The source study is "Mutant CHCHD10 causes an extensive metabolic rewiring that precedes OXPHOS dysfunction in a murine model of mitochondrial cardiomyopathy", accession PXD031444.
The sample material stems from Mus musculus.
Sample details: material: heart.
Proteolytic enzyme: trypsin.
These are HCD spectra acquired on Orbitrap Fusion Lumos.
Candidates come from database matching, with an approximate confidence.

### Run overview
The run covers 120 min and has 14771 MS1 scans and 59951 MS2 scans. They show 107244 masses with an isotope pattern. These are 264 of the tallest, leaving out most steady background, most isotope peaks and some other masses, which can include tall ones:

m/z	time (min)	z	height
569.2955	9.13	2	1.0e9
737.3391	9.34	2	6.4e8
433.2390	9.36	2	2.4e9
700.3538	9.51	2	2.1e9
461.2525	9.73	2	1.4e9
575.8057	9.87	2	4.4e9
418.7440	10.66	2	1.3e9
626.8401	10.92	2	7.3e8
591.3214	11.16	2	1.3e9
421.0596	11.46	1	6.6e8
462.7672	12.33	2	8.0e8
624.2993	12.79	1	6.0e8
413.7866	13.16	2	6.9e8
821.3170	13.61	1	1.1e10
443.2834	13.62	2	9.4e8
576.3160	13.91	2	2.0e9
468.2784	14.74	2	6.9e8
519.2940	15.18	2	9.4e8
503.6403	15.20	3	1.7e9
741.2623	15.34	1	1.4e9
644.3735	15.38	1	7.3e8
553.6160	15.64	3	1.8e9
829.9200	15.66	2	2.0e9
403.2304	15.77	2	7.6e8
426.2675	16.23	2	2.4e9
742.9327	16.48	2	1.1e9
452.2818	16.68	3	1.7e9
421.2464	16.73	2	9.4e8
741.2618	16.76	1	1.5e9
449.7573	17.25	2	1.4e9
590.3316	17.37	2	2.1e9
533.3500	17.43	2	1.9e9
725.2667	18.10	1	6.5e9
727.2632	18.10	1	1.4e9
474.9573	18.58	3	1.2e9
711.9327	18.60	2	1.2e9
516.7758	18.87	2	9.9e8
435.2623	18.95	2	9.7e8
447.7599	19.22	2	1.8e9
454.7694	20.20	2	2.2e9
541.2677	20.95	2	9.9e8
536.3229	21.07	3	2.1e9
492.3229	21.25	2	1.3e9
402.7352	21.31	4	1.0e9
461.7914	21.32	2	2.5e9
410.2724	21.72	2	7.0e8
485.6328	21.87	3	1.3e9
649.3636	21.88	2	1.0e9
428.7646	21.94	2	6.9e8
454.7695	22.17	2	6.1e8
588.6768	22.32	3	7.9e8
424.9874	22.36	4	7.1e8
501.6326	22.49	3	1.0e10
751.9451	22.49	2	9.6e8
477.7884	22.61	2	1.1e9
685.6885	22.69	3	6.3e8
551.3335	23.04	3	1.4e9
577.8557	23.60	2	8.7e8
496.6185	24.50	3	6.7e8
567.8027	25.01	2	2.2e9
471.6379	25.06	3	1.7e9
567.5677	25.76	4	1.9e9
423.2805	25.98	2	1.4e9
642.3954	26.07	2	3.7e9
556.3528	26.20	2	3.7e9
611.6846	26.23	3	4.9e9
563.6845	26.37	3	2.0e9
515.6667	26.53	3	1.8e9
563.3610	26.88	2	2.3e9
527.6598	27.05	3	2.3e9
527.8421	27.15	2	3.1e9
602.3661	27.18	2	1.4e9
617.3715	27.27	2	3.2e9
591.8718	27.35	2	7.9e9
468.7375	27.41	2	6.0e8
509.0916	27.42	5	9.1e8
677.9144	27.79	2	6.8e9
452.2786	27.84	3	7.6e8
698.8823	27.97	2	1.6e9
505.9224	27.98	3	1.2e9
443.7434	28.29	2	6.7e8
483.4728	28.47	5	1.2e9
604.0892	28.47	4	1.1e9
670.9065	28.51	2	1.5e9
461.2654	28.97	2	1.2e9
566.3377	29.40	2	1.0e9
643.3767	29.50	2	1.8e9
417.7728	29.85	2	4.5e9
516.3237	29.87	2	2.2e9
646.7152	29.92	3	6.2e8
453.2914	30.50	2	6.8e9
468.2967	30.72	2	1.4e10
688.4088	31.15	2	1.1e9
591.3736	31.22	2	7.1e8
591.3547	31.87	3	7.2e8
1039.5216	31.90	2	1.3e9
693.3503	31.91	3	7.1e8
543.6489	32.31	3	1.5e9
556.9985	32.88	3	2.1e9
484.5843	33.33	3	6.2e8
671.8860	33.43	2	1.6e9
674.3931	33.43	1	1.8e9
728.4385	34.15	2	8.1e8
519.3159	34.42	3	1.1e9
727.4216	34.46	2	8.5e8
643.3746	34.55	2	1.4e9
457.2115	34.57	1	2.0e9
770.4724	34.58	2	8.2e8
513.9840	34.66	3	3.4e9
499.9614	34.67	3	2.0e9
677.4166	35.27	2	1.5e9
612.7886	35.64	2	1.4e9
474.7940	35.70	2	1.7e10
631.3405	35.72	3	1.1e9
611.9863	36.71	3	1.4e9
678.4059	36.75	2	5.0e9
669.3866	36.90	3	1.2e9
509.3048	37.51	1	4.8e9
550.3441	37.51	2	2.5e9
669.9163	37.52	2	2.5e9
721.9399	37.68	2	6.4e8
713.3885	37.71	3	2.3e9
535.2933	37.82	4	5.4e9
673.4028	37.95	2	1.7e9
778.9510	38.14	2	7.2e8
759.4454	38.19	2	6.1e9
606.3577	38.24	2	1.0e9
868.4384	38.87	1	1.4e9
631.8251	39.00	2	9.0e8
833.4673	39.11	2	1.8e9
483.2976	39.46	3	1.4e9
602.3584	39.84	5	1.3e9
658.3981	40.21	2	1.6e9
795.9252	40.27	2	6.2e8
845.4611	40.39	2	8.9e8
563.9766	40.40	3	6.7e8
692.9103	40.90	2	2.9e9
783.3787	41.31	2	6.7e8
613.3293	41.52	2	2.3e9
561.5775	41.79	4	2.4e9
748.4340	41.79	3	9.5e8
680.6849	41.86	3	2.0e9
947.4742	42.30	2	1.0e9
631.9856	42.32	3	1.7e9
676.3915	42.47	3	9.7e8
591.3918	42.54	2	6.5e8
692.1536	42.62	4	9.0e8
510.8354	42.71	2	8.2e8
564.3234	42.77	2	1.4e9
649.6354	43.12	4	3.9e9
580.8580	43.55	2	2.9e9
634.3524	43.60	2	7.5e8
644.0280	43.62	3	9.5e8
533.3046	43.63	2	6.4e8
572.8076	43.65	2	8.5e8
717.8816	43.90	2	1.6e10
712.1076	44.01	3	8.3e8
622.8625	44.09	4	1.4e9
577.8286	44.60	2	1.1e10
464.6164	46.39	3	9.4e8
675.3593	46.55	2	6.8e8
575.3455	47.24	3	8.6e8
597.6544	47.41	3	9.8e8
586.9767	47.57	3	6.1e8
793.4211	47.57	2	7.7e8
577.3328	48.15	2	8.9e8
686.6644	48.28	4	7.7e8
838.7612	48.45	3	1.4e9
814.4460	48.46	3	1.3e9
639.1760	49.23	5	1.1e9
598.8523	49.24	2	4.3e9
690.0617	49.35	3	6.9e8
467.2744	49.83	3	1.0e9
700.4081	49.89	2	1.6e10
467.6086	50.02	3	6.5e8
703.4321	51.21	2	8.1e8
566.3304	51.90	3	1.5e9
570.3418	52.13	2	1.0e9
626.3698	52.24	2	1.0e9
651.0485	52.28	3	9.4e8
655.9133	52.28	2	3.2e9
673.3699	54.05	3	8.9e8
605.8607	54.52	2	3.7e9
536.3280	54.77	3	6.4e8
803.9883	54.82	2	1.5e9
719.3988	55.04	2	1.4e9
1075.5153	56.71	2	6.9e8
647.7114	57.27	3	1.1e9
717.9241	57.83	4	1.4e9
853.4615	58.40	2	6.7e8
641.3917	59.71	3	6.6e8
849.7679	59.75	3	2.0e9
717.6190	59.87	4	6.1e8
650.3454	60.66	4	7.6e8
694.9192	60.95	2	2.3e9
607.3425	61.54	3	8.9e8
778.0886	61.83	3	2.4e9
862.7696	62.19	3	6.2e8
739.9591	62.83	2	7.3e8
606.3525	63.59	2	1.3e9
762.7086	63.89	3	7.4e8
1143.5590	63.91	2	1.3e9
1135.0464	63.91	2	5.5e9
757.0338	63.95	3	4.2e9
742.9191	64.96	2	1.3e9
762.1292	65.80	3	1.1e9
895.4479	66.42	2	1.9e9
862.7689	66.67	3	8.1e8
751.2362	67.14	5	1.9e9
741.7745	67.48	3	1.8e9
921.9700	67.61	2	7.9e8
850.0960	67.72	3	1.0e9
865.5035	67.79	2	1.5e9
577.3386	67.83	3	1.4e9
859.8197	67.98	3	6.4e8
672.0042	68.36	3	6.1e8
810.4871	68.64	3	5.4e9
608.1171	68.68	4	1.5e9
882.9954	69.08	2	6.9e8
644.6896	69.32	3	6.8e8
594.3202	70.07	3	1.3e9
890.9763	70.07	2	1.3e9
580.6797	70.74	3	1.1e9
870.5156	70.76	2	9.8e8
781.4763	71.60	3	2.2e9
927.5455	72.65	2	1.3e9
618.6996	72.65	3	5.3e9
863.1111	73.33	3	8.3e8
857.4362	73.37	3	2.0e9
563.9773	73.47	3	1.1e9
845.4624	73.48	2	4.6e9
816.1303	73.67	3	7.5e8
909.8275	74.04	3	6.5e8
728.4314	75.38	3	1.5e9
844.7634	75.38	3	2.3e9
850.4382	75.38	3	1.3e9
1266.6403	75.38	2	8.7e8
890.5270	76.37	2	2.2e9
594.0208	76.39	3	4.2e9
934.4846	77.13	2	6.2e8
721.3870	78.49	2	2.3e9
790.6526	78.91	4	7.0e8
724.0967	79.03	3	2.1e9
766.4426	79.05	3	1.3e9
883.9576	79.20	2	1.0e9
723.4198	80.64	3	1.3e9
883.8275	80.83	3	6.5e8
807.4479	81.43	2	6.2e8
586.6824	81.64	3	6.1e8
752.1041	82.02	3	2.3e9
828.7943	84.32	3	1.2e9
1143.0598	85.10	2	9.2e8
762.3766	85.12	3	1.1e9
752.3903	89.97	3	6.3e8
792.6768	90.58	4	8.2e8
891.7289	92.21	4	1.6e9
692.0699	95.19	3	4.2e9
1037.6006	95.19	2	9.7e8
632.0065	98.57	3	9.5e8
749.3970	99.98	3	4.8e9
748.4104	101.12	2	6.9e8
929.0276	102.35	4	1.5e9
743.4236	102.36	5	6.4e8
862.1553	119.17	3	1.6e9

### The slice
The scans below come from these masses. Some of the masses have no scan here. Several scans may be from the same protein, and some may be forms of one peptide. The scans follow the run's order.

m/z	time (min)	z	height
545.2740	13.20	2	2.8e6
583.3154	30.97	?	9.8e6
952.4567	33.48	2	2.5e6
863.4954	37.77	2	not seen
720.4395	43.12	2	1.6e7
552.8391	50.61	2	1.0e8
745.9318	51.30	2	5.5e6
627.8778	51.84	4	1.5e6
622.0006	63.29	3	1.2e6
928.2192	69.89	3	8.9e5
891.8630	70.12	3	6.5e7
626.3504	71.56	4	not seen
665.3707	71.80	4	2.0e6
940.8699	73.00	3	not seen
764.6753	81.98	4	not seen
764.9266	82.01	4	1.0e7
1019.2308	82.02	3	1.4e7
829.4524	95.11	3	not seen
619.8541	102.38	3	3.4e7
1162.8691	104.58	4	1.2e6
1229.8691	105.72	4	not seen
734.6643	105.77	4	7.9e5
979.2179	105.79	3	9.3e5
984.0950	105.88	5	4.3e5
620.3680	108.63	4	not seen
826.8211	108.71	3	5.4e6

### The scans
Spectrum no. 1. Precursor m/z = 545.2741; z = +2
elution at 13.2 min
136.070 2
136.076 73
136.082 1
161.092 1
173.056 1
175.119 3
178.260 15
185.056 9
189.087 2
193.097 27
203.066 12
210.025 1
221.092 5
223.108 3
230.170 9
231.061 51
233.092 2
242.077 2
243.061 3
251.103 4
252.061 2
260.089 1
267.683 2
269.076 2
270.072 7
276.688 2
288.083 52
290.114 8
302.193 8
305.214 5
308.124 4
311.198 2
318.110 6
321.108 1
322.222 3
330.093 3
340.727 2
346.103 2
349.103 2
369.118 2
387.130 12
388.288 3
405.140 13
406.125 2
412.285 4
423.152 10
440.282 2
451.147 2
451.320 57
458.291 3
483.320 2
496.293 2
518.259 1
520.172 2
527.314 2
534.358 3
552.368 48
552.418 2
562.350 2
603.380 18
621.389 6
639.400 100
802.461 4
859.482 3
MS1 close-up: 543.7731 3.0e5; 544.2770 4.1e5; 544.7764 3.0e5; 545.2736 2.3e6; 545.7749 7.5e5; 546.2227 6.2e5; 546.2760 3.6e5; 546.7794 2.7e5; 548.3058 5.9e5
First choice: DDGYSTK[+304.2071]
Match confidence: secure, 98%
Protein: RNA-binding motif protein, X chromosome (Rbmx, Q9WV02) (or a close relative)
Ions assigned: 136.076 Imm-Y | 161.092 internal ST-CO | 173.056 internal DG | 189.087 internal ST | 193.097 internal GY-CO | 203.066 a2 | 221.092 internal GY | 223.108 internal YS-CO | 231.061 b2 | 233.092 internal YS-H2O | 251.103 internal YS | 260.089 a3 | 270.072 b3-H2O | 288.083 b3 | 290.114 internal GYS-H2O | 305.214 whole tag | 308.124 internal GYS | 423.152 a4 | 451.147 b4 | 451.320 y1 | 520.172 b5-H2O | 534.358 y2-H2O | 552.368 y2 | 621.389 y3-H2O | 639.400 y3 | 802.461 y4 | 859.482 y5

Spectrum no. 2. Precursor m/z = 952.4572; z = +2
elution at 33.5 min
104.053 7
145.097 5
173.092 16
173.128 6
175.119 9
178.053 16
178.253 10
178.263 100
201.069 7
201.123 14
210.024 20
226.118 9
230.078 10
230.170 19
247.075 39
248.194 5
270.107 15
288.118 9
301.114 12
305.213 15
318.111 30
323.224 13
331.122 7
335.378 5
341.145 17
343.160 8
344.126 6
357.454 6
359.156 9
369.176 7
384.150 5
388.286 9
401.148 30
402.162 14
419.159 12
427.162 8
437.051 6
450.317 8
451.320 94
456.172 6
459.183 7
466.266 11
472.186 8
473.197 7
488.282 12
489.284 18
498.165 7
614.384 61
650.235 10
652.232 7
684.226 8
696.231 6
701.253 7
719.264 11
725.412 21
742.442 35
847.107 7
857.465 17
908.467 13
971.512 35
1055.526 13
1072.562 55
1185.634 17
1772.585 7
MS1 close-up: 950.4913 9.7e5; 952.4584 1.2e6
First choice: MDATANDITNDQYK[+304.2071]
Match confidence: secure, 99%
Protein: Protein disulfide-isomerase A4 (Pdia4, P08003)
Ions assigned: 104.053 Imm-M | 145.097 internal AT-CO | 173.092 internal AT | 230.078 internal ND | 247.075 b2 | 270.107 internal DAT-H2O | 288.118 internal DAT | 301.114 internal AND | 305.213 whole tag | 318.111 b3 | 331.122 internal TND | 343.160 internal NDI | 359.156 internal DATA | 401.148 b4-H2O | 402.162 internal TAND | 419.159 b4 | 451.320 y1 | 459.183 internal TNDQ | 472.186 b5-H2O | 614.384 y2 | 701.253 b7-H2O | 719.264 b7 | 725.412 y3-NH3 | 742.442 y3 | 857.465 y4 | 971.512 y5 | 1055.526 y6-NH3 | 1072.562 y6 | 1185.634 y7

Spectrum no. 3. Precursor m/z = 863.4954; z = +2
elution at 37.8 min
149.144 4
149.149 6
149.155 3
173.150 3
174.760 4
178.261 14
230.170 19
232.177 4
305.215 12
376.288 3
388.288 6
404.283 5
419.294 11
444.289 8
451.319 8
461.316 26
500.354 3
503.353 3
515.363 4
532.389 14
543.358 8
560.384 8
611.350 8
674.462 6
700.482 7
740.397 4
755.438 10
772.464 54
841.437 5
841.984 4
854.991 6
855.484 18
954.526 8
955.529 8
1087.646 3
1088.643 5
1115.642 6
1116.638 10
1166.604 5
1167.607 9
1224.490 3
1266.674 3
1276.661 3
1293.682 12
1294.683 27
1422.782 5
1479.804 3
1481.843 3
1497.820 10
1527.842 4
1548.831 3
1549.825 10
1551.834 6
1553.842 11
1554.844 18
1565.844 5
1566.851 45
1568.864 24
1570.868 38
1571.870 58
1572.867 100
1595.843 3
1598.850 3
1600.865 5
First choice: [+304.2071]-RVPDITEC[+57.0215]K[+304.2071]
Match confidence: secure, 99%
Protein: NADH dehydrogenase [ubiquinone] 1 beta subcomplex subunit 10 (Ndufb10, Q9DCS9)
Ions assigned: 305.215 whole tag | 451.319 y1 | 461.316 b1 | 532.389 a2 | 543.358 b2-NH3 | 560.384 b2 | 611.350 y2 | 740.397 y3 | 755.438 b4-NH3 | 772.464 b4 | 841.437 y4 | 854.991 parent-NH3++ | 954.526 y5 | 955.529 y5 isotope | 1087.646 a7 | 1115.642 b7 | 1166.604 y7

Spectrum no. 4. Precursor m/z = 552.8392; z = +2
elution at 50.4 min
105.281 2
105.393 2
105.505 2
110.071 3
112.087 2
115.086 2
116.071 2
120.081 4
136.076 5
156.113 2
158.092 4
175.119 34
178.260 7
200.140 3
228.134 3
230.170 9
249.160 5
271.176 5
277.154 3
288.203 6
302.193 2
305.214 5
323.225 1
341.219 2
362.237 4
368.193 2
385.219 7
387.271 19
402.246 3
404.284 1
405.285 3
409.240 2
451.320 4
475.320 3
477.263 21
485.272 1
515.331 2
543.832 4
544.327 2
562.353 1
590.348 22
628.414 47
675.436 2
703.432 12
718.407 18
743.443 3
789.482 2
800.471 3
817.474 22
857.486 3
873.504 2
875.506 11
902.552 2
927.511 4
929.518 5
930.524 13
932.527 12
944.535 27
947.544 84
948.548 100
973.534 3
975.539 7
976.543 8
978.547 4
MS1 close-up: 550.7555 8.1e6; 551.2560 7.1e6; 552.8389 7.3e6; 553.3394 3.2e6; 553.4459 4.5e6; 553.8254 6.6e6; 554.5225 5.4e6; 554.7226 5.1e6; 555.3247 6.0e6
First choice: [+304.2071]-GDLINLR
Match confidence: secure, 99%
Protein: Ecto-ADP-ribosyltransferase 4 (Art4, Q9CRA0)
Ions assigned: 112.087 Imm-R-NH3 | 158.092 y1-NH3 | 175.119 y1 | 271.176 y2-NH3 | 288.203 y2 | 305.214 whole tag | 341.219 internal LIN | 362.237 b1 | 385.219 y3-NH3 | 402.246 y3 | 477.263 b2 | 515.331 y4 | 543.832 parent-H2O++ | 544.327 parent-NH3++ | 562.353 a3 | 590.348 b3 | 628.414 y5 | 675.436 a4 | 703.432 b4 | 743.443 y6 | 789.482 a5 | 817.474 b5

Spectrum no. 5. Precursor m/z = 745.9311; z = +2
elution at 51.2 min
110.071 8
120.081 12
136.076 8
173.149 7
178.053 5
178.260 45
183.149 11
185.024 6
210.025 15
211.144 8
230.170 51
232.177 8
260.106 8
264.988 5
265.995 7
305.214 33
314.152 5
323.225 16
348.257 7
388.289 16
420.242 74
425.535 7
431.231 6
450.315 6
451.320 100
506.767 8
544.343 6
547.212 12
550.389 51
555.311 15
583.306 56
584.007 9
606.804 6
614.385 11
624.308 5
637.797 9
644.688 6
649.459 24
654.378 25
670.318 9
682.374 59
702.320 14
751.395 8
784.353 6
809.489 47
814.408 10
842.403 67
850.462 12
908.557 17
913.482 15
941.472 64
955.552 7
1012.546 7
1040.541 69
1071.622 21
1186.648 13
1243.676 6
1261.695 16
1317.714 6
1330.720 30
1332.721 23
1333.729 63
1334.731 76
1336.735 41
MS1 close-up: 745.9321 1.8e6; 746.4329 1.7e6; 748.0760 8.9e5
First choice: [+304.2071]-DYVC[+57.0215]VVK[+304.2071]
Match confidence: secure, 99%
Protein: Basal cell adhesion molecule (Bcam, Q9R069)
Ions assigned: 136.076 Imm-Y | 260.106 internal VC[+57.0215] | 305.214 whole tag | 420.242 b1 | 451.320 y1 | 550.389 y2 | 555.311 a2 | 583.306 b2 | 649.459 y3 | 654.378 a3 | 682.374 b3 | 809.489 y4 | 814.408 a4 | 842.403 b4 | 908.557 y5 | 913.482 a5 | 941.472 b5 | 1012.546 a6 | 1040.541 b6 | 1071.622 y6

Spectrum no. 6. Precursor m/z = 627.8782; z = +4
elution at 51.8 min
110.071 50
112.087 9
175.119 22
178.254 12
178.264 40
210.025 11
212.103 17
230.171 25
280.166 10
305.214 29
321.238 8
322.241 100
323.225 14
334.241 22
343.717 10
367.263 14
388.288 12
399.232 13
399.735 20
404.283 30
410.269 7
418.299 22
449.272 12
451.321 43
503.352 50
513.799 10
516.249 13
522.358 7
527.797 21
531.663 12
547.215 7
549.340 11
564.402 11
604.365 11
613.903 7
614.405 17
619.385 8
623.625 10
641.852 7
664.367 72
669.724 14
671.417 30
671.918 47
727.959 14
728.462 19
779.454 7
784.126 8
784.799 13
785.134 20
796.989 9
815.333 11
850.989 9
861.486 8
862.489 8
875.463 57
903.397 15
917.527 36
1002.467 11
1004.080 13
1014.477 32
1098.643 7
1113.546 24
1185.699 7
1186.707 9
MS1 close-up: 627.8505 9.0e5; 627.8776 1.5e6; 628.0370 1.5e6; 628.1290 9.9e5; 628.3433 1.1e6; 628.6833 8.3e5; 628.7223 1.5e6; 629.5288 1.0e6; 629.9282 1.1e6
First choice: [+304.2071]-VVPTTDHIDTEK[+304.2071]LK[+304.2071]
Match confidence: secure, 99%
Protein: TIP41-like protein (Tiprl, Q8BH58)
Ions assigned: 110.071 Imm-H | 305.214 whole tag | 404.283 b1 | 451.321 y1 | 503.352 b2 | 527.797 b7++ | 564.402 y2 | 613.903 y5++ | 623.625 parent-NH3++++ | 641.852 b9++ | 671.417 y6++ | 671.918 y6++ isotope | 727.959 y7++ | 728.462 y7++ isotope | 917.527 b6

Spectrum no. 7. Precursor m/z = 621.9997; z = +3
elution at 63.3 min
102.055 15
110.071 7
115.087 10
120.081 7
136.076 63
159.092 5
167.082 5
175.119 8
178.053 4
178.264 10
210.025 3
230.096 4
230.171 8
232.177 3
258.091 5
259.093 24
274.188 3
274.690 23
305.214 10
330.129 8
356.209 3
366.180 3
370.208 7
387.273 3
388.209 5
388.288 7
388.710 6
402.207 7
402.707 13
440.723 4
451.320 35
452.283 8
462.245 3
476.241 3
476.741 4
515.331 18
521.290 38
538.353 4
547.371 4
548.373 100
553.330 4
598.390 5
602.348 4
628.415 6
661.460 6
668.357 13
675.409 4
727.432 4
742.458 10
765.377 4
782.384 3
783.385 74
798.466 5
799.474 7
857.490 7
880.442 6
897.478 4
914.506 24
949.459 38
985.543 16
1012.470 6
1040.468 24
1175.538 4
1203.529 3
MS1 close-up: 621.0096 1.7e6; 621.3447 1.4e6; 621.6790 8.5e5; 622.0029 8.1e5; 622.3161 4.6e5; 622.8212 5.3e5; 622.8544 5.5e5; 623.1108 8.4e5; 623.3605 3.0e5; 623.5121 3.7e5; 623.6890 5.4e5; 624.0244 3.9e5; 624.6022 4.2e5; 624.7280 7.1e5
First choice: [+304.2071]-FTDDPC[+57.0215]YLPK[+304.2071]
Match confidence: secure, 99%
Protein: Catenin alpha-3 (Ctnna3, Q65CL1)
Ions assigned: 120.081 Imm-F | 136.076 Imm-Y | 230.096 internal PC[+57.0215]-CO | 258.091 internal PC[+57.0215] | 274.690 y2++ | 305.214 whole tag | 451.320 y1 | 452.283 b1 | 548.373 y2 | 553.330 b2 | 661.460 y3 | 668.357 b3 | 765.377 b4-H2O | 783.385 b4 | 880.442 b5 | 1012.470 a6 | 1040.468 b6 | 1175.538 a7 | 1203.529 b7

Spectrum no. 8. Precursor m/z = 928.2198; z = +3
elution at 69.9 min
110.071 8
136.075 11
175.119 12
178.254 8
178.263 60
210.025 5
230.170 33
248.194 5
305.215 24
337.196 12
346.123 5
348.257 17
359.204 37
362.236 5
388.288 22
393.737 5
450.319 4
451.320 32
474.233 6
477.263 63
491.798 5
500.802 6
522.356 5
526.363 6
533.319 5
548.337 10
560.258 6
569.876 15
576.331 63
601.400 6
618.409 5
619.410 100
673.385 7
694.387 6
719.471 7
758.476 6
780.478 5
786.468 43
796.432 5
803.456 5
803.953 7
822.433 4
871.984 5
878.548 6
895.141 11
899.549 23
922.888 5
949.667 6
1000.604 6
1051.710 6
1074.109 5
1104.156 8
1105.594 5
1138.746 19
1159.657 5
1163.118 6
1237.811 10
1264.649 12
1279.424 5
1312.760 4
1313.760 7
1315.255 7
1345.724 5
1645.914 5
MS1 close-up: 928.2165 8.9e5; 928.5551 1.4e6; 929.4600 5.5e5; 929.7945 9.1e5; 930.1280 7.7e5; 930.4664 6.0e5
First choice: [+304.2071]-GDVPILTTEDSIVSK[+304.2071]PAK[+304.2071]
Match confidence: secure, 99%
Protein: Metaxin (Mtx3, D3YTP3)
Ions assigned: 305.215 whole tag | 346.123 internal TED | 362.236 b1 | 451.320 y1 | 477.263 b2 | 522.356 y2 | 526.363 y4++ | 548.337 a3 | 569.876 y5++ | 576.331 b3 | 601.400 y3-H2O | 619.410 y3 | 673.385 b4 | 719.471 y8++ | 758.476 a5 | 786.468 b5 | 899.549 b6 | 1000.604 b7 | 1051.710 y4 | 1074.109 b15-NH3++ | 1104.156 y15++ | 1138.746 y5 | 1237.811 y6 | 1345.724 b10

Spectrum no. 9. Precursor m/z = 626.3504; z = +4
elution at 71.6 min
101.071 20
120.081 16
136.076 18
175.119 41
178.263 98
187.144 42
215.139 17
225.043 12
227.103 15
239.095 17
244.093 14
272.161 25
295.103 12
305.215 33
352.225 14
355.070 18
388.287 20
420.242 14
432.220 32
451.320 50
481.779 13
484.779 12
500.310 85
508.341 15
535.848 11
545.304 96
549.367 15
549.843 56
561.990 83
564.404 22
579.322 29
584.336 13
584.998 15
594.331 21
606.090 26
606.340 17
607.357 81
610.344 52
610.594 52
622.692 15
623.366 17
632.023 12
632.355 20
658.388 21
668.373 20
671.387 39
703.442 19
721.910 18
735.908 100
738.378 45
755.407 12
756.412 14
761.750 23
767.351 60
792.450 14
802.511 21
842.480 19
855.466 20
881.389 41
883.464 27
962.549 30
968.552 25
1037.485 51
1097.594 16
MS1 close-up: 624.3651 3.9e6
First choice: [+304.2071]-DFK[+304.2071]VDQEIM[+15.9949]NIIQER
Match confidence: probable, 90%
Protein: NADH dehydrogenase [ubiquinone] 1 beta subcomplex subunit 10 (Ndufb10, Q9DCS9)
Ions assigned: 101.071 Imm-Q | 120.081 Imm-F | 175.119 y1 | 305.215 whole tag | 420.242 b1 | 432.220 y3 | 500.310 b3++ | 545.304 y4 | 549.843 b4++ | 607.357 b5++ | 610.344 parent-CH4SO++++ | 610.594 parent-CH4SO++++ isotope | 658.388 y5 | 671.387 b6++ | 735.908 b7++ | 755.407 y6-NH3 | 792.450 b8++ | 855.466 y7-CH4SO | 968.552 y8-CH4SO | 1097.594 y9-CH4SO

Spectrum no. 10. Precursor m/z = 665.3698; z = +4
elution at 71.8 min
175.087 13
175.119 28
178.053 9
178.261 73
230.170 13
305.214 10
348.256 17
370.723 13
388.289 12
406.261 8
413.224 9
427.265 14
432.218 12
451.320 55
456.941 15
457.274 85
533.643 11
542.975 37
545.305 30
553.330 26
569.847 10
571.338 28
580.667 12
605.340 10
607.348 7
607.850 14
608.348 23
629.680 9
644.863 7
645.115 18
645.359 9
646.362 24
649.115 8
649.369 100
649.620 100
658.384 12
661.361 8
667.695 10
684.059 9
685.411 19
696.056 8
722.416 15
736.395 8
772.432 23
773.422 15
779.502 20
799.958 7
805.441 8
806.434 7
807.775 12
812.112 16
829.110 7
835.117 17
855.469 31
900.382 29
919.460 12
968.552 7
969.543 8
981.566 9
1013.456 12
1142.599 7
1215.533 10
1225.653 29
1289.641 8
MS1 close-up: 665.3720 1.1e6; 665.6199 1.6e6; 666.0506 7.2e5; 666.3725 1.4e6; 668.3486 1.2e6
Against scan 9, the neutral mass is about 156.08 Da heavier. Recurring here: scan 9's y1, y3, y4 and y5. Shifted by that mass, divided by the ion's charge: that scan's b5++ to 685.411 (b6++ here).
First choice: [+304.2071]-RDFK[+304.2071]VDQEIM[+15.9949]NIIQER
Match confidence: secure, 99%
Protein: NADH dehydrogenase [ubiquinone] 1 beta subcomplex subunit 10 (Ndufb10, Q9DCS9)
Ions assigned: 175.119 y1 | 305.214 whole tag | 432.218 y3 | 457.274 b6+++ | 542.975 b8+++ | 545.305 y4 | 569.847 b4-NH3++ | 580.667 b9+++ | 629.680 b10+++ | 649.369 parent-CH4SO++++ | 649.620 parent-CH4SO++++ isotope | 658.384 y5 | 667.695 b11+++ | 685.411 b6++ | 772.432 y6 | 805.441 b8-NH3++ | 855.469 y7-CH4SO | 919.460 y7 | 968.552 y8-CH4SO | 1225.653 y10-CH4SO | 1289.641 y10

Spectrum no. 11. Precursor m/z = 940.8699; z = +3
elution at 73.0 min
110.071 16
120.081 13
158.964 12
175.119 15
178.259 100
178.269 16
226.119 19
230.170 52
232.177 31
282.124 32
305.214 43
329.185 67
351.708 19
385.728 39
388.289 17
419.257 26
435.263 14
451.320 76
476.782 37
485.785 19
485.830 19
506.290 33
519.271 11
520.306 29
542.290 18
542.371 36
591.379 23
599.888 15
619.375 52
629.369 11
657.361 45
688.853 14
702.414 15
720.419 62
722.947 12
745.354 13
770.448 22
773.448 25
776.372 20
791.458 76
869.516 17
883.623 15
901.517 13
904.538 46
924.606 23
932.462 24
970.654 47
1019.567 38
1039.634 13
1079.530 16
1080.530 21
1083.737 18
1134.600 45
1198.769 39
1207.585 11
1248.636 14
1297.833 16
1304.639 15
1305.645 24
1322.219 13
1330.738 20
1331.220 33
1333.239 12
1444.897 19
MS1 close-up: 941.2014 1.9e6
First choice: [+304.2071]-NSLTALDDNQFVDISK[+304.2071]K[+304.2071]
Match confidence: secure, 99%
Protein: Catenin alpha-3 (Ctnna3, Q65CL1)
Ions assigned: 120.081 Imm-F | 305.214 whole tag | 419.257 b1 | 451.320 y1 | 485.830 y3++ | 506.290 b2 | 542.371 y4++ | 591.379 a3 | 599.888 y5++ | 619.375 b3 | 702.414 b4-H2O | 720.419 b4 | 722.947 y7++ | 773.448 b5-H2O | 791.458 b5 | 883.623 y2 | 901.517 y10++ | 904.538 b6 | 970.654 y3 | 1019.567 b7 | 1083.737 y4 | 1134.600 b8 | 1198.769 y5 | 1248.636 b9 | 1297.833 y6 | 1444.897 y7

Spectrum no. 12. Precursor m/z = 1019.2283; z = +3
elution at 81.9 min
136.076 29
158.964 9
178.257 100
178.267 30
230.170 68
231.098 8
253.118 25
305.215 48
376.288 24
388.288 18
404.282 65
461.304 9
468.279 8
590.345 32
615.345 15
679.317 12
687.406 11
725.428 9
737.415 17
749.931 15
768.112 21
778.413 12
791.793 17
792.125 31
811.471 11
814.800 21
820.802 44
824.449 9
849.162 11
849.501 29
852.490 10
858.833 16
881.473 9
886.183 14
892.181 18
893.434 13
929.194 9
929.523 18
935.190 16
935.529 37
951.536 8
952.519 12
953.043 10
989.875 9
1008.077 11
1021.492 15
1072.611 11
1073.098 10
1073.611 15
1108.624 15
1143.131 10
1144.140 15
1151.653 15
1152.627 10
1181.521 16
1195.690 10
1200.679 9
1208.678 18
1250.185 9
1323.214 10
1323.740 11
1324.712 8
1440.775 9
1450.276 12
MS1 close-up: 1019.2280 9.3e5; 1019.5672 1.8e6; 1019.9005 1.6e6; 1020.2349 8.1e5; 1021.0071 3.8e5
First choice: [+304.2071]-VGEFSGANK[+304.2071]EK[+304.2071]LEASITEYA
Match confidence: secure, 99%
Protein: Thioredoxin (Txn, P10639)
Ions assigned: 136.076 Imm-Y | 253.118 y2 | 305.215 whole tag | 376.288 a1 | 404.282 b1 | 461.304 b2 | 590.345 b3 | 737.415 b4 | 749.931 b9++ | 824.449 b5 | 881.473 b6 | 952.519 b7 | 1151.653 b13++

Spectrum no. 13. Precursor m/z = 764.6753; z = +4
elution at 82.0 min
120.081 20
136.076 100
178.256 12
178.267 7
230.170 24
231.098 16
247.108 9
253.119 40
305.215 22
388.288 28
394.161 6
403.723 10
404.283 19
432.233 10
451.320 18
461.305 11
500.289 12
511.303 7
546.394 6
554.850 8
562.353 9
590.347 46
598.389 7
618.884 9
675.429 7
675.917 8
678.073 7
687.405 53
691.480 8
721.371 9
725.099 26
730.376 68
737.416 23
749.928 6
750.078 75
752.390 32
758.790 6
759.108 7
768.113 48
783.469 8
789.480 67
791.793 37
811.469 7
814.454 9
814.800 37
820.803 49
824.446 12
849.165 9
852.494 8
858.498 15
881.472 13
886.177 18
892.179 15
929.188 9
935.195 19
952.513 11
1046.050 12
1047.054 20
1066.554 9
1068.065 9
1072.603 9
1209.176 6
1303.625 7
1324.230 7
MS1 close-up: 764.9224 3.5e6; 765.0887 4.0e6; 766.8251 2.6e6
The same neutral mass as scan 12, at another charge and at about the same time. Recurring here: scan 12's b2, b3, b4, b5, b6, b7, b9++ and y2.
First choice: [+304.2071]-VGEFSGANK[+304.2071]EK[+304.2071]LEASITEYA
Match confidence: secure, 99%
Protein: Thioredoxin (Txn, P10639)
Ions assigned: 120.081 Imm-F | 136.076 Imm-Y | 231.098 internal TE | 253.119 y2 | 305.215 whole tag | 394.161 internal TEY | 404.283 b1 | 461.305 b2 | 546.394 internal K[+304.2071]L | 562.353 a3 | 590.347 b3 | 687.405 b11+++ | 725.099 b12+++ | 737.416 b4 | 749.928 b9++ | 768.113 b13+++ | 791.793 b14+++ | 814.454 b10++ | 820.803 b15+++ | 824.446 b5 | 858.498 b16+++ | 881.472 b6 | 892.179 b17+++ | 935.195 b18+++ | 952.513 b7 | 1066.554 b8

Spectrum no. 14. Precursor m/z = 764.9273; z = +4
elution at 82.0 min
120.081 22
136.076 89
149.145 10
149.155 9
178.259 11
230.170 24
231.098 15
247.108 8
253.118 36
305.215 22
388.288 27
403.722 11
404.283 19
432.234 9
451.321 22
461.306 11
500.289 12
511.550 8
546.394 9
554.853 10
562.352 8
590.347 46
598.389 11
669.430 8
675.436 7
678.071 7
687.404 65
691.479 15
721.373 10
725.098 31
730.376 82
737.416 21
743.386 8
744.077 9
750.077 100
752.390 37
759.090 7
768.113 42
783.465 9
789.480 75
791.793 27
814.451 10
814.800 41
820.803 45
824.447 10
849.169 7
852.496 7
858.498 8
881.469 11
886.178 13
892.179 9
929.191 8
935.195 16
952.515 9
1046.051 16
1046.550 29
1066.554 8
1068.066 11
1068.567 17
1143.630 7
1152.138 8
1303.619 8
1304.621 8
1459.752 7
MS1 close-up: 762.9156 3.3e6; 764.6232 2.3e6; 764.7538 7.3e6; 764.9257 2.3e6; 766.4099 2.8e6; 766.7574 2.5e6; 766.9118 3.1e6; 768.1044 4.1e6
First choice: [+304.2071]-VGEFSGANK[+304.2071]EK[+304.2071]LEASITEYA as its M+1 isotope
Match confidence: secure, 99%
Protein: Thioredoxin (Txn, P10639)
Ions assigned: 120.081 Imm-F | 136.076 Imm-Y | 231.098 internal TE | 253.118 y2 | 305.215 whole tag | 404.283 b1 | 461.306 b2 | 546.394 internal K[+304.2071]L | 562.352 a3 | 590.347 b3 | 675.436 internal EK[+304.2071]L | 687.404 b11+++ | 725.098 b12+++ | 737.416 b4 | 768.113 b13+++ | 791.793 b14+++ | 814.451 b10++ | 820.803 b15+++ | 824.447 b5 | 858.498 b16+++ | 881.469 b6 | 892.179 b17+++ | 935.195 b18+++ | 952.515 b7 | 1066.554 b8

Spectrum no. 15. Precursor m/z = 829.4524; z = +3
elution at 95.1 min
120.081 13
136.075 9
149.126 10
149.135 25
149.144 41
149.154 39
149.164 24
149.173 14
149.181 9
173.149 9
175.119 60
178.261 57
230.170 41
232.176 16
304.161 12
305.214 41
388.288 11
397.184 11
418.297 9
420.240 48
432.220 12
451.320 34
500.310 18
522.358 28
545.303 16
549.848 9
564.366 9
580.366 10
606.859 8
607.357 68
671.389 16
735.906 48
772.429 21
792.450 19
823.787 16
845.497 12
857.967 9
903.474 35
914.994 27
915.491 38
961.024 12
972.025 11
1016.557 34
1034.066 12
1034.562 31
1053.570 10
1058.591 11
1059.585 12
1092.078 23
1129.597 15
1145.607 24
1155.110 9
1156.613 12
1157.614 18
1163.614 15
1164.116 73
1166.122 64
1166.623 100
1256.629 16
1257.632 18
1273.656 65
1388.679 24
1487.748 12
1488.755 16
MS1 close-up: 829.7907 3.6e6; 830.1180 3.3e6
Compared with scan 9, this peptide measures about 16.04 Da lighter. Shared peaks include that scan's b4++, b5++, b6++, b7++, b8++, y1, y3 and y4.
First choice: [+304.2071]-DFK[+304.2071]VDQEIMNIIQER
Match confidence: probable, 90%
Protein: NADH dehydrogenase [ubiquinone] 1 beta subcomplex subunit 10 (Ndufb10, Q9DCS9)
Ions assigned: 120.081 Imm-F | 175.119 y1 | 304.161 y2 | 305.214 whole tag | 420.240 b1 | 432.220 y3 | 500.310 b3++ | 545.303 y4 | 549.848 b4++ | 607.357 b5++ | 671.389 b6++ | 735.906 b7++ | 772.429 y6 | 792.450 b8++ | 823.787 parent-NH3+++ | 857.967 b9++ | 903.474 y7 | 914.994 b10++ | 915.491 b10++ isotope | 1016.557 y8 | 1034.066 y14++ | 1145.607 y9 | 1156.613 b14++ | 1256.629 y10-NH3 | 1257.632 y10-NH3 isotope | 1273.656 y10 | 1388.679 y11 | 1487.748 y12 | 1488.755 y12 isotope

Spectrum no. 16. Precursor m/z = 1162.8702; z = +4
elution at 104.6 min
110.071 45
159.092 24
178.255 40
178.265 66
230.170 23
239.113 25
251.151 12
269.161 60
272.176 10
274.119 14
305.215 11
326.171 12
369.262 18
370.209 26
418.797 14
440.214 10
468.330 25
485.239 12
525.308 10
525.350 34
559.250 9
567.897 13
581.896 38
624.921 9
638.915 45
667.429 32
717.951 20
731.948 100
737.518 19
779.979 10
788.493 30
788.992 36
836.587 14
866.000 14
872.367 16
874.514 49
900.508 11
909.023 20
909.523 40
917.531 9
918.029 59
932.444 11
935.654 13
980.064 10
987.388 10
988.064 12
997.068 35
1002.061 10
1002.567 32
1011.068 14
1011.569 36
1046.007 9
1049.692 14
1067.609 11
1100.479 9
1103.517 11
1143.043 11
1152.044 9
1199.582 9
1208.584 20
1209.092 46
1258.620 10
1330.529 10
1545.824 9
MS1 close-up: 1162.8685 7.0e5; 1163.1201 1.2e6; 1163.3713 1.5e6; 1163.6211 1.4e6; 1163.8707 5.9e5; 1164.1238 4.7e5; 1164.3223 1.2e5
First choice: [+304.2071]-K[+304.2071]VVNLNGELGDSWIVPLDNLTK[+304.2071]DDLDEEEDTHL
Match confidence: secure, 99%
Protein: Podocalyxin (Podxl, Q9R0M4)
Ions assigned: 110.071 Imm-H | 159.092 Imm-W | 239.113 internal TH | 251.151 y2-H2O | 269.161 y2 | 274.119 internal SW | 305.215 whole tag | 326.171 internal PLD | 369.262 b1++ | 370.209 y3 | 418.797 b2++ | 440.214 internal PLDN | 468.330 b3++ | 485.239 y4 | 525.350 b4++ | 581.896 b5++ | 638.915 b6++ | 667.429 b7++ | 731.948 b8++ | 737.518 b1 | 779.979 b9-NH3++ | 788.493 b9++ | 788.992 b9++ isotope | 836.587 b2 | 866.000 b11-NH3++ | 872.367 y7 | 874.514 b11++ | 909.023 b12-H2O++ | 909.523 b12-NH3++ | 918.029 b12++ | 932.444 y13++ | 935.654 b3 | 987.388 y8 | 1002.061 b13-H2O++ | 1011.068 b13++ | 1046.007 y15++ | 1049.692 b4 | 1067.609 b14++ | 1100.479 y9 | 1103.517 y16++ | 1199.582 y18-H2O++ | 1208.584 y18++ | 1209.092 y18++ isotope | 1330.529 y11

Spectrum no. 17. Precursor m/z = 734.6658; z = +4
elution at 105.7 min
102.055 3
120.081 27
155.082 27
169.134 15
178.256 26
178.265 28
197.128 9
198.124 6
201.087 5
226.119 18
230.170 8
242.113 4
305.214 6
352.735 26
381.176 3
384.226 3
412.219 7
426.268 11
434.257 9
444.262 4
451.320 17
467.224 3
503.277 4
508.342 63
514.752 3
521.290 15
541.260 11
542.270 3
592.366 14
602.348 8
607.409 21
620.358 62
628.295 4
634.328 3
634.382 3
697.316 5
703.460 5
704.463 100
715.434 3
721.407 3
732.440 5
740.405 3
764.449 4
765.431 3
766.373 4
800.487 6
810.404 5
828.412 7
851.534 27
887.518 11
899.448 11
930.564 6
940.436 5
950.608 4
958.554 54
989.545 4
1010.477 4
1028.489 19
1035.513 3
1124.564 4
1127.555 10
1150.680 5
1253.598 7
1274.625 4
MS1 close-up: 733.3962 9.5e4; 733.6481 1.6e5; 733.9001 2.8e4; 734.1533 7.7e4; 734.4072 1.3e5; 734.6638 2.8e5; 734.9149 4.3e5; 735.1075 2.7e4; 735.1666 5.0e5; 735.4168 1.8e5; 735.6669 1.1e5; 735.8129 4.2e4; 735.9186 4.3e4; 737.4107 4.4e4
First choice: [+304.2071]-ESVLPGAPGSGLESSLAEVFPVGK[+304.2071]
Match confidence: secure, 99%
Protein: Fructose-2,6-bisphosphatase TIGAR (Tigar, Q8BZA9)
Ions assigned: 102.055 Imm-E | 120.081 Imm-F | 155.082 internal PG | 169.134 internal PV-CO | 197.128 internal PV | 201.087 internal AE | 226.119 internal PGA | 242.113 internal PGS | 305.214 whole tag | 352.735 y4++ | 412.219 internal PGSGL | 426.268 y5++ | 434.257 b1 | 451.320 y1 | 467.224 internal PGAPGS | 503.277 b2-H2O | 508.342 y2 | 521.290 b2 | 541.260 internal PGSGLE | 592.366 a3 | 602.348 b3-H2O | 607.409 y3 | 620.358 b3 | 704.463 y4 | 715.434 b4-H2O | 851.534 y5 | 887.518 b6 | 930.564 a7 | 950.608 y6 | 958.554 b7 | 989.545 y17++ | 1150.680 y8

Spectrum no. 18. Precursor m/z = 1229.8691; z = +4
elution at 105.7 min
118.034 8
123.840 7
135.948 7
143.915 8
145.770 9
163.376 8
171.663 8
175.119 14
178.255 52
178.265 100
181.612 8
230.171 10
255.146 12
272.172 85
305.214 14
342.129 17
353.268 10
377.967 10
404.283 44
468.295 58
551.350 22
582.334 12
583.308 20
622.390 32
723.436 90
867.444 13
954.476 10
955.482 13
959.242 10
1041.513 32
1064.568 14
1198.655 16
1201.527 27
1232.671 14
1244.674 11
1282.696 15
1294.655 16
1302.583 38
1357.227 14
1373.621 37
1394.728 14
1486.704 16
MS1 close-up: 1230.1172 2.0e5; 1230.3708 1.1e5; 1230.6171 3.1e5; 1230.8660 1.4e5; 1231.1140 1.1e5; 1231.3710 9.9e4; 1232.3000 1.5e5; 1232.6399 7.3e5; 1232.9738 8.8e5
First choice: [+304.2071]-VFATPEDTEVSPNK[+304.2071]GTLSVMDQFAQEIATC[+57.0215]SSNNGNPVPR
Match confidence: probable, 90%
Protein: Basal cell adhesion molecule (Bcam, Q9R069)
Ions assigned: 175.119 y1 | 255.146 y2-NH3 | 272.172 y2 | 305.214 whole tag | 342.129 internal PED | 404.283 b1 | 468.295 y4 | 551.350 b2 | 582.334 y5 | 622.390 b3 | 723.436 b4 | 867.444 y8 | 954.476 y9 | 1041.513 y10 | 1064.568 b7 | 1201.527 y11 | 1232.671 b18-H2O++ | 1282.696 b19-NH3++ | 1294.655 b9 | 1302.583 y12 | 1373.621 y13 | 1486.704 y14

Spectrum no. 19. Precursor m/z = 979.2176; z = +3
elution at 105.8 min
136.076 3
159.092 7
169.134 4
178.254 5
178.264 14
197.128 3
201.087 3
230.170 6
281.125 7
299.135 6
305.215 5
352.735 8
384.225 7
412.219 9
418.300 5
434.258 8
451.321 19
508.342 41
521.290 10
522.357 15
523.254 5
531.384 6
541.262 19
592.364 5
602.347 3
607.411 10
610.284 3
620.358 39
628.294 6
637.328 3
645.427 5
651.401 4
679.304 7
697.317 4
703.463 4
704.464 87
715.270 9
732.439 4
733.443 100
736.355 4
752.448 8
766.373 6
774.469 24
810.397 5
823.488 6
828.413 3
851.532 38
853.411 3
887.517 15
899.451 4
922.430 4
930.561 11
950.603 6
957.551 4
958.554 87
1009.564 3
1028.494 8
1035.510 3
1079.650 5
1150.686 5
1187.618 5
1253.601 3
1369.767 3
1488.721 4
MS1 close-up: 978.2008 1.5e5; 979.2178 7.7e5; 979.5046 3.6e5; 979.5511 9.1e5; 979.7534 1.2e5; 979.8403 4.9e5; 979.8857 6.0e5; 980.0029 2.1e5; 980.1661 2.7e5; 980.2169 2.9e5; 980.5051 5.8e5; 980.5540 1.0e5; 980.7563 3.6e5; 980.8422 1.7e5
Same neutral mass as scan 17, in a different charge state and at about the same time. Shared peaks include that scan's y1, y2, y3, y4, y4++, y5, y6 and y8.
First choice: [+304.2071]-ESVLPGAPGSGLESSLAEVFPVGK[+304.2071]
Match confidence: secure, 99%
Protein: Fructose-2,6-bisphosphatase TIGAR (Tigar, Q8BZA9)
Ions assigned: 169.134 internal PV-CO | 197.128 internal PV | 201.087 internal AE | 299.135 internal PGSG | 305.215 whole tag | 352.735 y4++ | 412.219 internal PGSGL | 434.258 b1 | 451.321 y1 | 508.342 y2 | 521.290 b2 | 541.262 internal PGSGLE | 592.364 a3 | 602.347 b3-H2O | 607.411 y3 | 620.358 b3 | 704.464 y4 | 733.443 b4 | 851.532 y5 | 887.517 b6 | 930.561 a7 | 950.603 y6 | 958.554 b7 | 1079.650 y7 | 1150.686 y8 | 1369.767 b12

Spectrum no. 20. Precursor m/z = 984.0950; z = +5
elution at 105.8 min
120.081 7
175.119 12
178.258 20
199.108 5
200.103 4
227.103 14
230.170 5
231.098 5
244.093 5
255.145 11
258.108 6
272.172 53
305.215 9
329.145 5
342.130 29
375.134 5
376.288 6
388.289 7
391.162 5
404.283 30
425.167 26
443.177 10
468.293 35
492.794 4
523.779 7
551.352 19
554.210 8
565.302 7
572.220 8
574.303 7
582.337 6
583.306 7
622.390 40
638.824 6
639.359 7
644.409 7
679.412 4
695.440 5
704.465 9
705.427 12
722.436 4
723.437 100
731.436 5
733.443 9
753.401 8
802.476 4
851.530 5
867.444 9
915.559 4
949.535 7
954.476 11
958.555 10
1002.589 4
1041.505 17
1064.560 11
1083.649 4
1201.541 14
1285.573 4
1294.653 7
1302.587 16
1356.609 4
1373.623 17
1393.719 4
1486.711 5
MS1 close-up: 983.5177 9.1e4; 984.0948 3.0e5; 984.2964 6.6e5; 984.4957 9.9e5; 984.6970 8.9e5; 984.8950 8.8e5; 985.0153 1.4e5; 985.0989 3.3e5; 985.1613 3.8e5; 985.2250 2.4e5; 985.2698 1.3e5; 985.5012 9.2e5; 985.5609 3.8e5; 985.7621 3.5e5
Same neutral mass as scan 18, in a different charge state and at about the same time. Shared peaks include scan 18's y5, y8, y9, y10, y11, y12, y13 and y14.
First choice: [+304.2071]-VFATPEDTEVSPNK[+304.2071]GTLSVMDQFAQEIATC[+57.0215]SSNNGNPVPR
Match confidence: secure, 99%
Protein: Basal cell adhesion molecule (Bcam, Q9R069)
Ions assigned: 120.081 Imm-F | 175.119 y1 | 199.108 internal TP | 200.103 internal AQ | 227.103 internal PE | 231.098 internal TE | 244.093 internal DQ | 255.145 y2-NH3 | 258.108 internal QE | 272.172 y2 | 305.215 whole tag | 329.145 internal AQE | 342.130 internal PED | 375.134 internal MDQ | 376.288 a1 | 391.162 internal DQF | 404.283 b1 | 443.177 internal TPED | 468.293 y4 | 551.352 b2 | 572.220 internal PEDTE | 582.337 y5 | 622.390 b3 | 639.359 y6 | 644.409 internal PNK[+304.2071] | 695.440 a4 | 704.465 internal K[+304.2071]GTL | 705.427 b4-H2O | 723.437 b4 | 731.436 internal SPNK[+304.2071] | 753.401 y7 | 802.476 b5-H2O | 867.444 y8 | 915.559 internal PNK[+304.2071]GTL | 949.535 b6 | 954.476 y9 | 1041.505 y10 | 1064.560 b7 | 1201.541 y11 | 1294.653 b9 | 1302.587 y12 | 1356.609 y13-NH3 | 1373.623 y13 | 1393.719 b10 | 1486.711 y14

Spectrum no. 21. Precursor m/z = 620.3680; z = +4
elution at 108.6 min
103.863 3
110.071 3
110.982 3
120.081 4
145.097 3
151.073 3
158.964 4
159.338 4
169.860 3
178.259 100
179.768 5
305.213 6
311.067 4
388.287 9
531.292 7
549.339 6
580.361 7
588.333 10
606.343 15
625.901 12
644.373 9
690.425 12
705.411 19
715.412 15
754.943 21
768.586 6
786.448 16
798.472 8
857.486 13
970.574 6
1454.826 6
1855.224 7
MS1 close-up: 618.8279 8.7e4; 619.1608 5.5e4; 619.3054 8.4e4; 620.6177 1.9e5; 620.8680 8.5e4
First choice: [+304.2071]-EATVLK[+304.2071]EELAAALQEVR
Match confidence: secure, 99%
Protein: Catenin alpha-3 (Ctnna3, Q65CL1)
Ions assigned: 305.213 whole tag | 531.292 y4 | 588.333 b3-H2O | 606.343 b3 | 625.901 b6++ | 644.373 y5 | 690.425 b7++ | 705.411 b4 | 715.412 y6 | 754.943 b8++ | 786.448 y7 | 857.486 y8 | 970.574 y9

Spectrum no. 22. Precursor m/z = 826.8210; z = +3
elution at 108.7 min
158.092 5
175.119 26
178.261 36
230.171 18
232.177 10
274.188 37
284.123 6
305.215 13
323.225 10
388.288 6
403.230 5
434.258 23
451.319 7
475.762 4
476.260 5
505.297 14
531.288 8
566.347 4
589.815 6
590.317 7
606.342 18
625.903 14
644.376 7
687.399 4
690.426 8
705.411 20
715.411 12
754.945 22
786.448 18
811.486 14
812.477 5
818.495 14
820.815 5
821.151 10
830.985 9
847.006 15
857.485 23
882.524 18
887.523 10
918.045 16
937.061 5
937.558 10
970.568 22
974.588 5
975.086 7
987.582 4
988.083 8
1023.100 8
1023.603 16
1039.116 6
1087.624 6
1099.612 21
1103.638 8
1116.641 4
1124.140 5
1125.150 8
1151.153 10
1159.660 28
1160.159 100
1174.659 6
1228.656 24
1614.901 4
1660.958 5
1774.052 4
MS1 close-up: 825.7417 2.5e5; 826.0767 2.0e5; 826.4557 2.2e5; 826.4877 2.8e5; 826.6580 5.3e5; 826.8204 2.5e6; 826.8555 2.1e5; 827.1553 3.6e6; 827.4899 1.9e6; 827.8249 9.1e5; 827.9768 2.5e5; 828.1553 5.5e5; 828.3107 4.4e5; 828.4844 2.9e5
Same neutral mass as scan 21, at another charge and at about the same time. Recurring here: scan 21's b7++, b8++, y4, y5, y6, y7, y8 and y9.
First choice: [+304.2071]-EATVLK[+304.2071]EELAAALQEVR
Match confidence: secure, 99%
Protein: Catenin alpha-3 (Ctnna3, Q65CL1)
Ions assigned: 158.092 y1-NH3 | 175.119 y1 | 274.188 y2 | 305.215 whole tag | 403.230 y3 | 434.258 b1 | 505.297 b2 | 531.288 y4 | 606.342 b3 | 625.903 b6++ | 644.376 y5 | 687.399 b4-H2O | 690.426 b7++ | 705.411 b4 | 715.411 y6 | 754.945 b8++ | 786.448 y7 | 811.486 b9++ | 818.495 b5 | 820.815 parent-H2O+++ | 821.151 parent-NH3+++ | 830.985 y12++ | 847.006 b10++ | 857.485 y8 | 882.524 b11++ | 887.523 y13++ | 918.045 b12++ | 937.061 y14++ | 937.558 y14++ isotope | 970.568 y9 | 974.588 b13++ | 975.086 b13++ isotope | 987.582 y15++ | 988.083 y15++ isotope | 1023.100 y16++ | 1023.603 y16++ isotope | 1099.612 y10 | 1228.656 y11 | 1660.958 y12 | 1774.052 y13

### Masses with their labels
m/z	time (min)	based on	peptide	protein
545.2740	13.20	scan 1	DDGYSTK[+304.2071]	Rbmx (or a close relative)
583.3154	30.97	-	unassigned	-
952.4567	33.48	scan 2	MDATANDITNDQYK[+304.2071]	Pdia4
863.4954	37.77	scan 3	[+304.2071]-RVPDITEC[+57.0215]K[+304.2071]	Ndufb10
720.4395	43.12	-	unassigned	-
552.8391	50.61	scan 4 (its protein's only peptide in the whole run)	[+304.2071]-GDLINLR	Art4 (rests on one peptide)
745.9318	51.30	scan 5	[+304.2071]-DYVC[+57.0215]VVK[+304.2071]	Bcam
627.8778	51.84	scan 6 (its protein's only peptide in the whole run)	[+304.2071]-VVPTTDHIDTEK[+304.2071]LK[+304.2071]	Tiprl (rests on one peptide)
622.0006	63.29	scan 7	[+304.2071]-FTDDPC[+57.0215]YLPK[+304.2071]	Ctnna3
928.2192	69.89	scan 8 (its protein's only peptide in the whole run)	[+304.2071]-GDVPILTTEDSIVSK[+304.2071]PAK[+304.2071]	Mtx3 (rests on one peptide)
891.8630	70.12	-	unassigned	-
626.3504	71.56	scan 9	[+304.2071]-DFK[+304.2071]VDQEIM[+15.9949]NIIQER	Ndufb10
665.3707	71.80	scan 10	[+304.2071]-RDFK[+304.2071]VDQEIM[+15.9949]NIIQER	Ndufb10
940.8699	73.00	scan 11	[+304.2071]-NSLTALDDNQFVDISK[+304.2071]K[+304.2071]	Ctnna3
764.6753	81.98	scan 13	[+304.2071]-VGEFSGANK[+304.2071]EK[+304.2071]LEASITEYA	Txn
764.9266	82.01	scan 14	[+304.2071]-VGEFSGANK[+304.2071]EK[+304.2071]LEASITEYA as its M+1 isotope	Txn
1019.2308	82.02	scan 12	[+304.2071]-VGEFSGANK[+304.2071]EK[+304.2071]LEASITEYA	Txn
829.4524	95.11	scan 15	[+304.2071]-DFK[+304.2071]VDQEIMNIIQER	Ndufb10
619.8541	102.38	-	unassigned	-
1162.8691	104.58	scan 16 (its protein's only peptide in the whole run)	[+304.2071]-K[+304.2071]VVNLNGELGDSWIVPLDNLTK[+304.2071]DDLDEEEDTHL	Podxl (rests on one peptide)
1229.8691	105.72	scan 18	[+304.2071]-VFATPEDTEVSPNK[+304.2071]GTLSVMDQFAQEIATC[+57.0215]SSNNGNPVPR	Bcam
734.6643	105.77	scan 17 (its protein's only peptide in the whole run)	[+304.2071]-ESVLPGAPGSGLESSLAEVFPVGK[+304.2071]	Tigar (rests on one peptide)
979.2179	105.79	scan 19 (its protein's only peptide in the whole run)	[+304.2071]-ESVLPGAPGSGLESSLAEVFPVGK[+304.2071]	Tigar (rests on one peptide)
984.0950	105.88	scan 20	[+304.2071]-VFATPEDTEVSPNK[+304.2071]GTLSVMDQFAQEIATC[+57.0215]SSNNGNPVPR	Bcam
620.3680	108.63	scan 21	[+304.2071]-EATVLK[+304.2071]EELAAALQEVR	Ctnna3
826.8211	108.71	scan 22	[+304.2071]-EATVLK[+304.2071]EELAAALQEVR	Ctnna3

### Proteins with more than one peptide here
- Scans 3, 9, 10 and 15: 3 peptides of NADH dehydrogenase [ubiquinone] 1 beta subcomplex subunit 10 (Ndufb10, Q9DCS9). These scans cover residues 70-78 and 94-109 of its 176 residues.
- Scans 5, 18 and 20: 2 peptides of Basal cell adhesion molecule (Bcam, Q9R069). These scans cover residues 115-121 and 136-175 of its 622 residues.
- Scans 7, 11, 21 and 22: 3 peptides of Catenin alpha-3 (Ctnna3, Q65CL1). These scans cover residues 79-95, 108-117 and 596-612 of its 895 residues.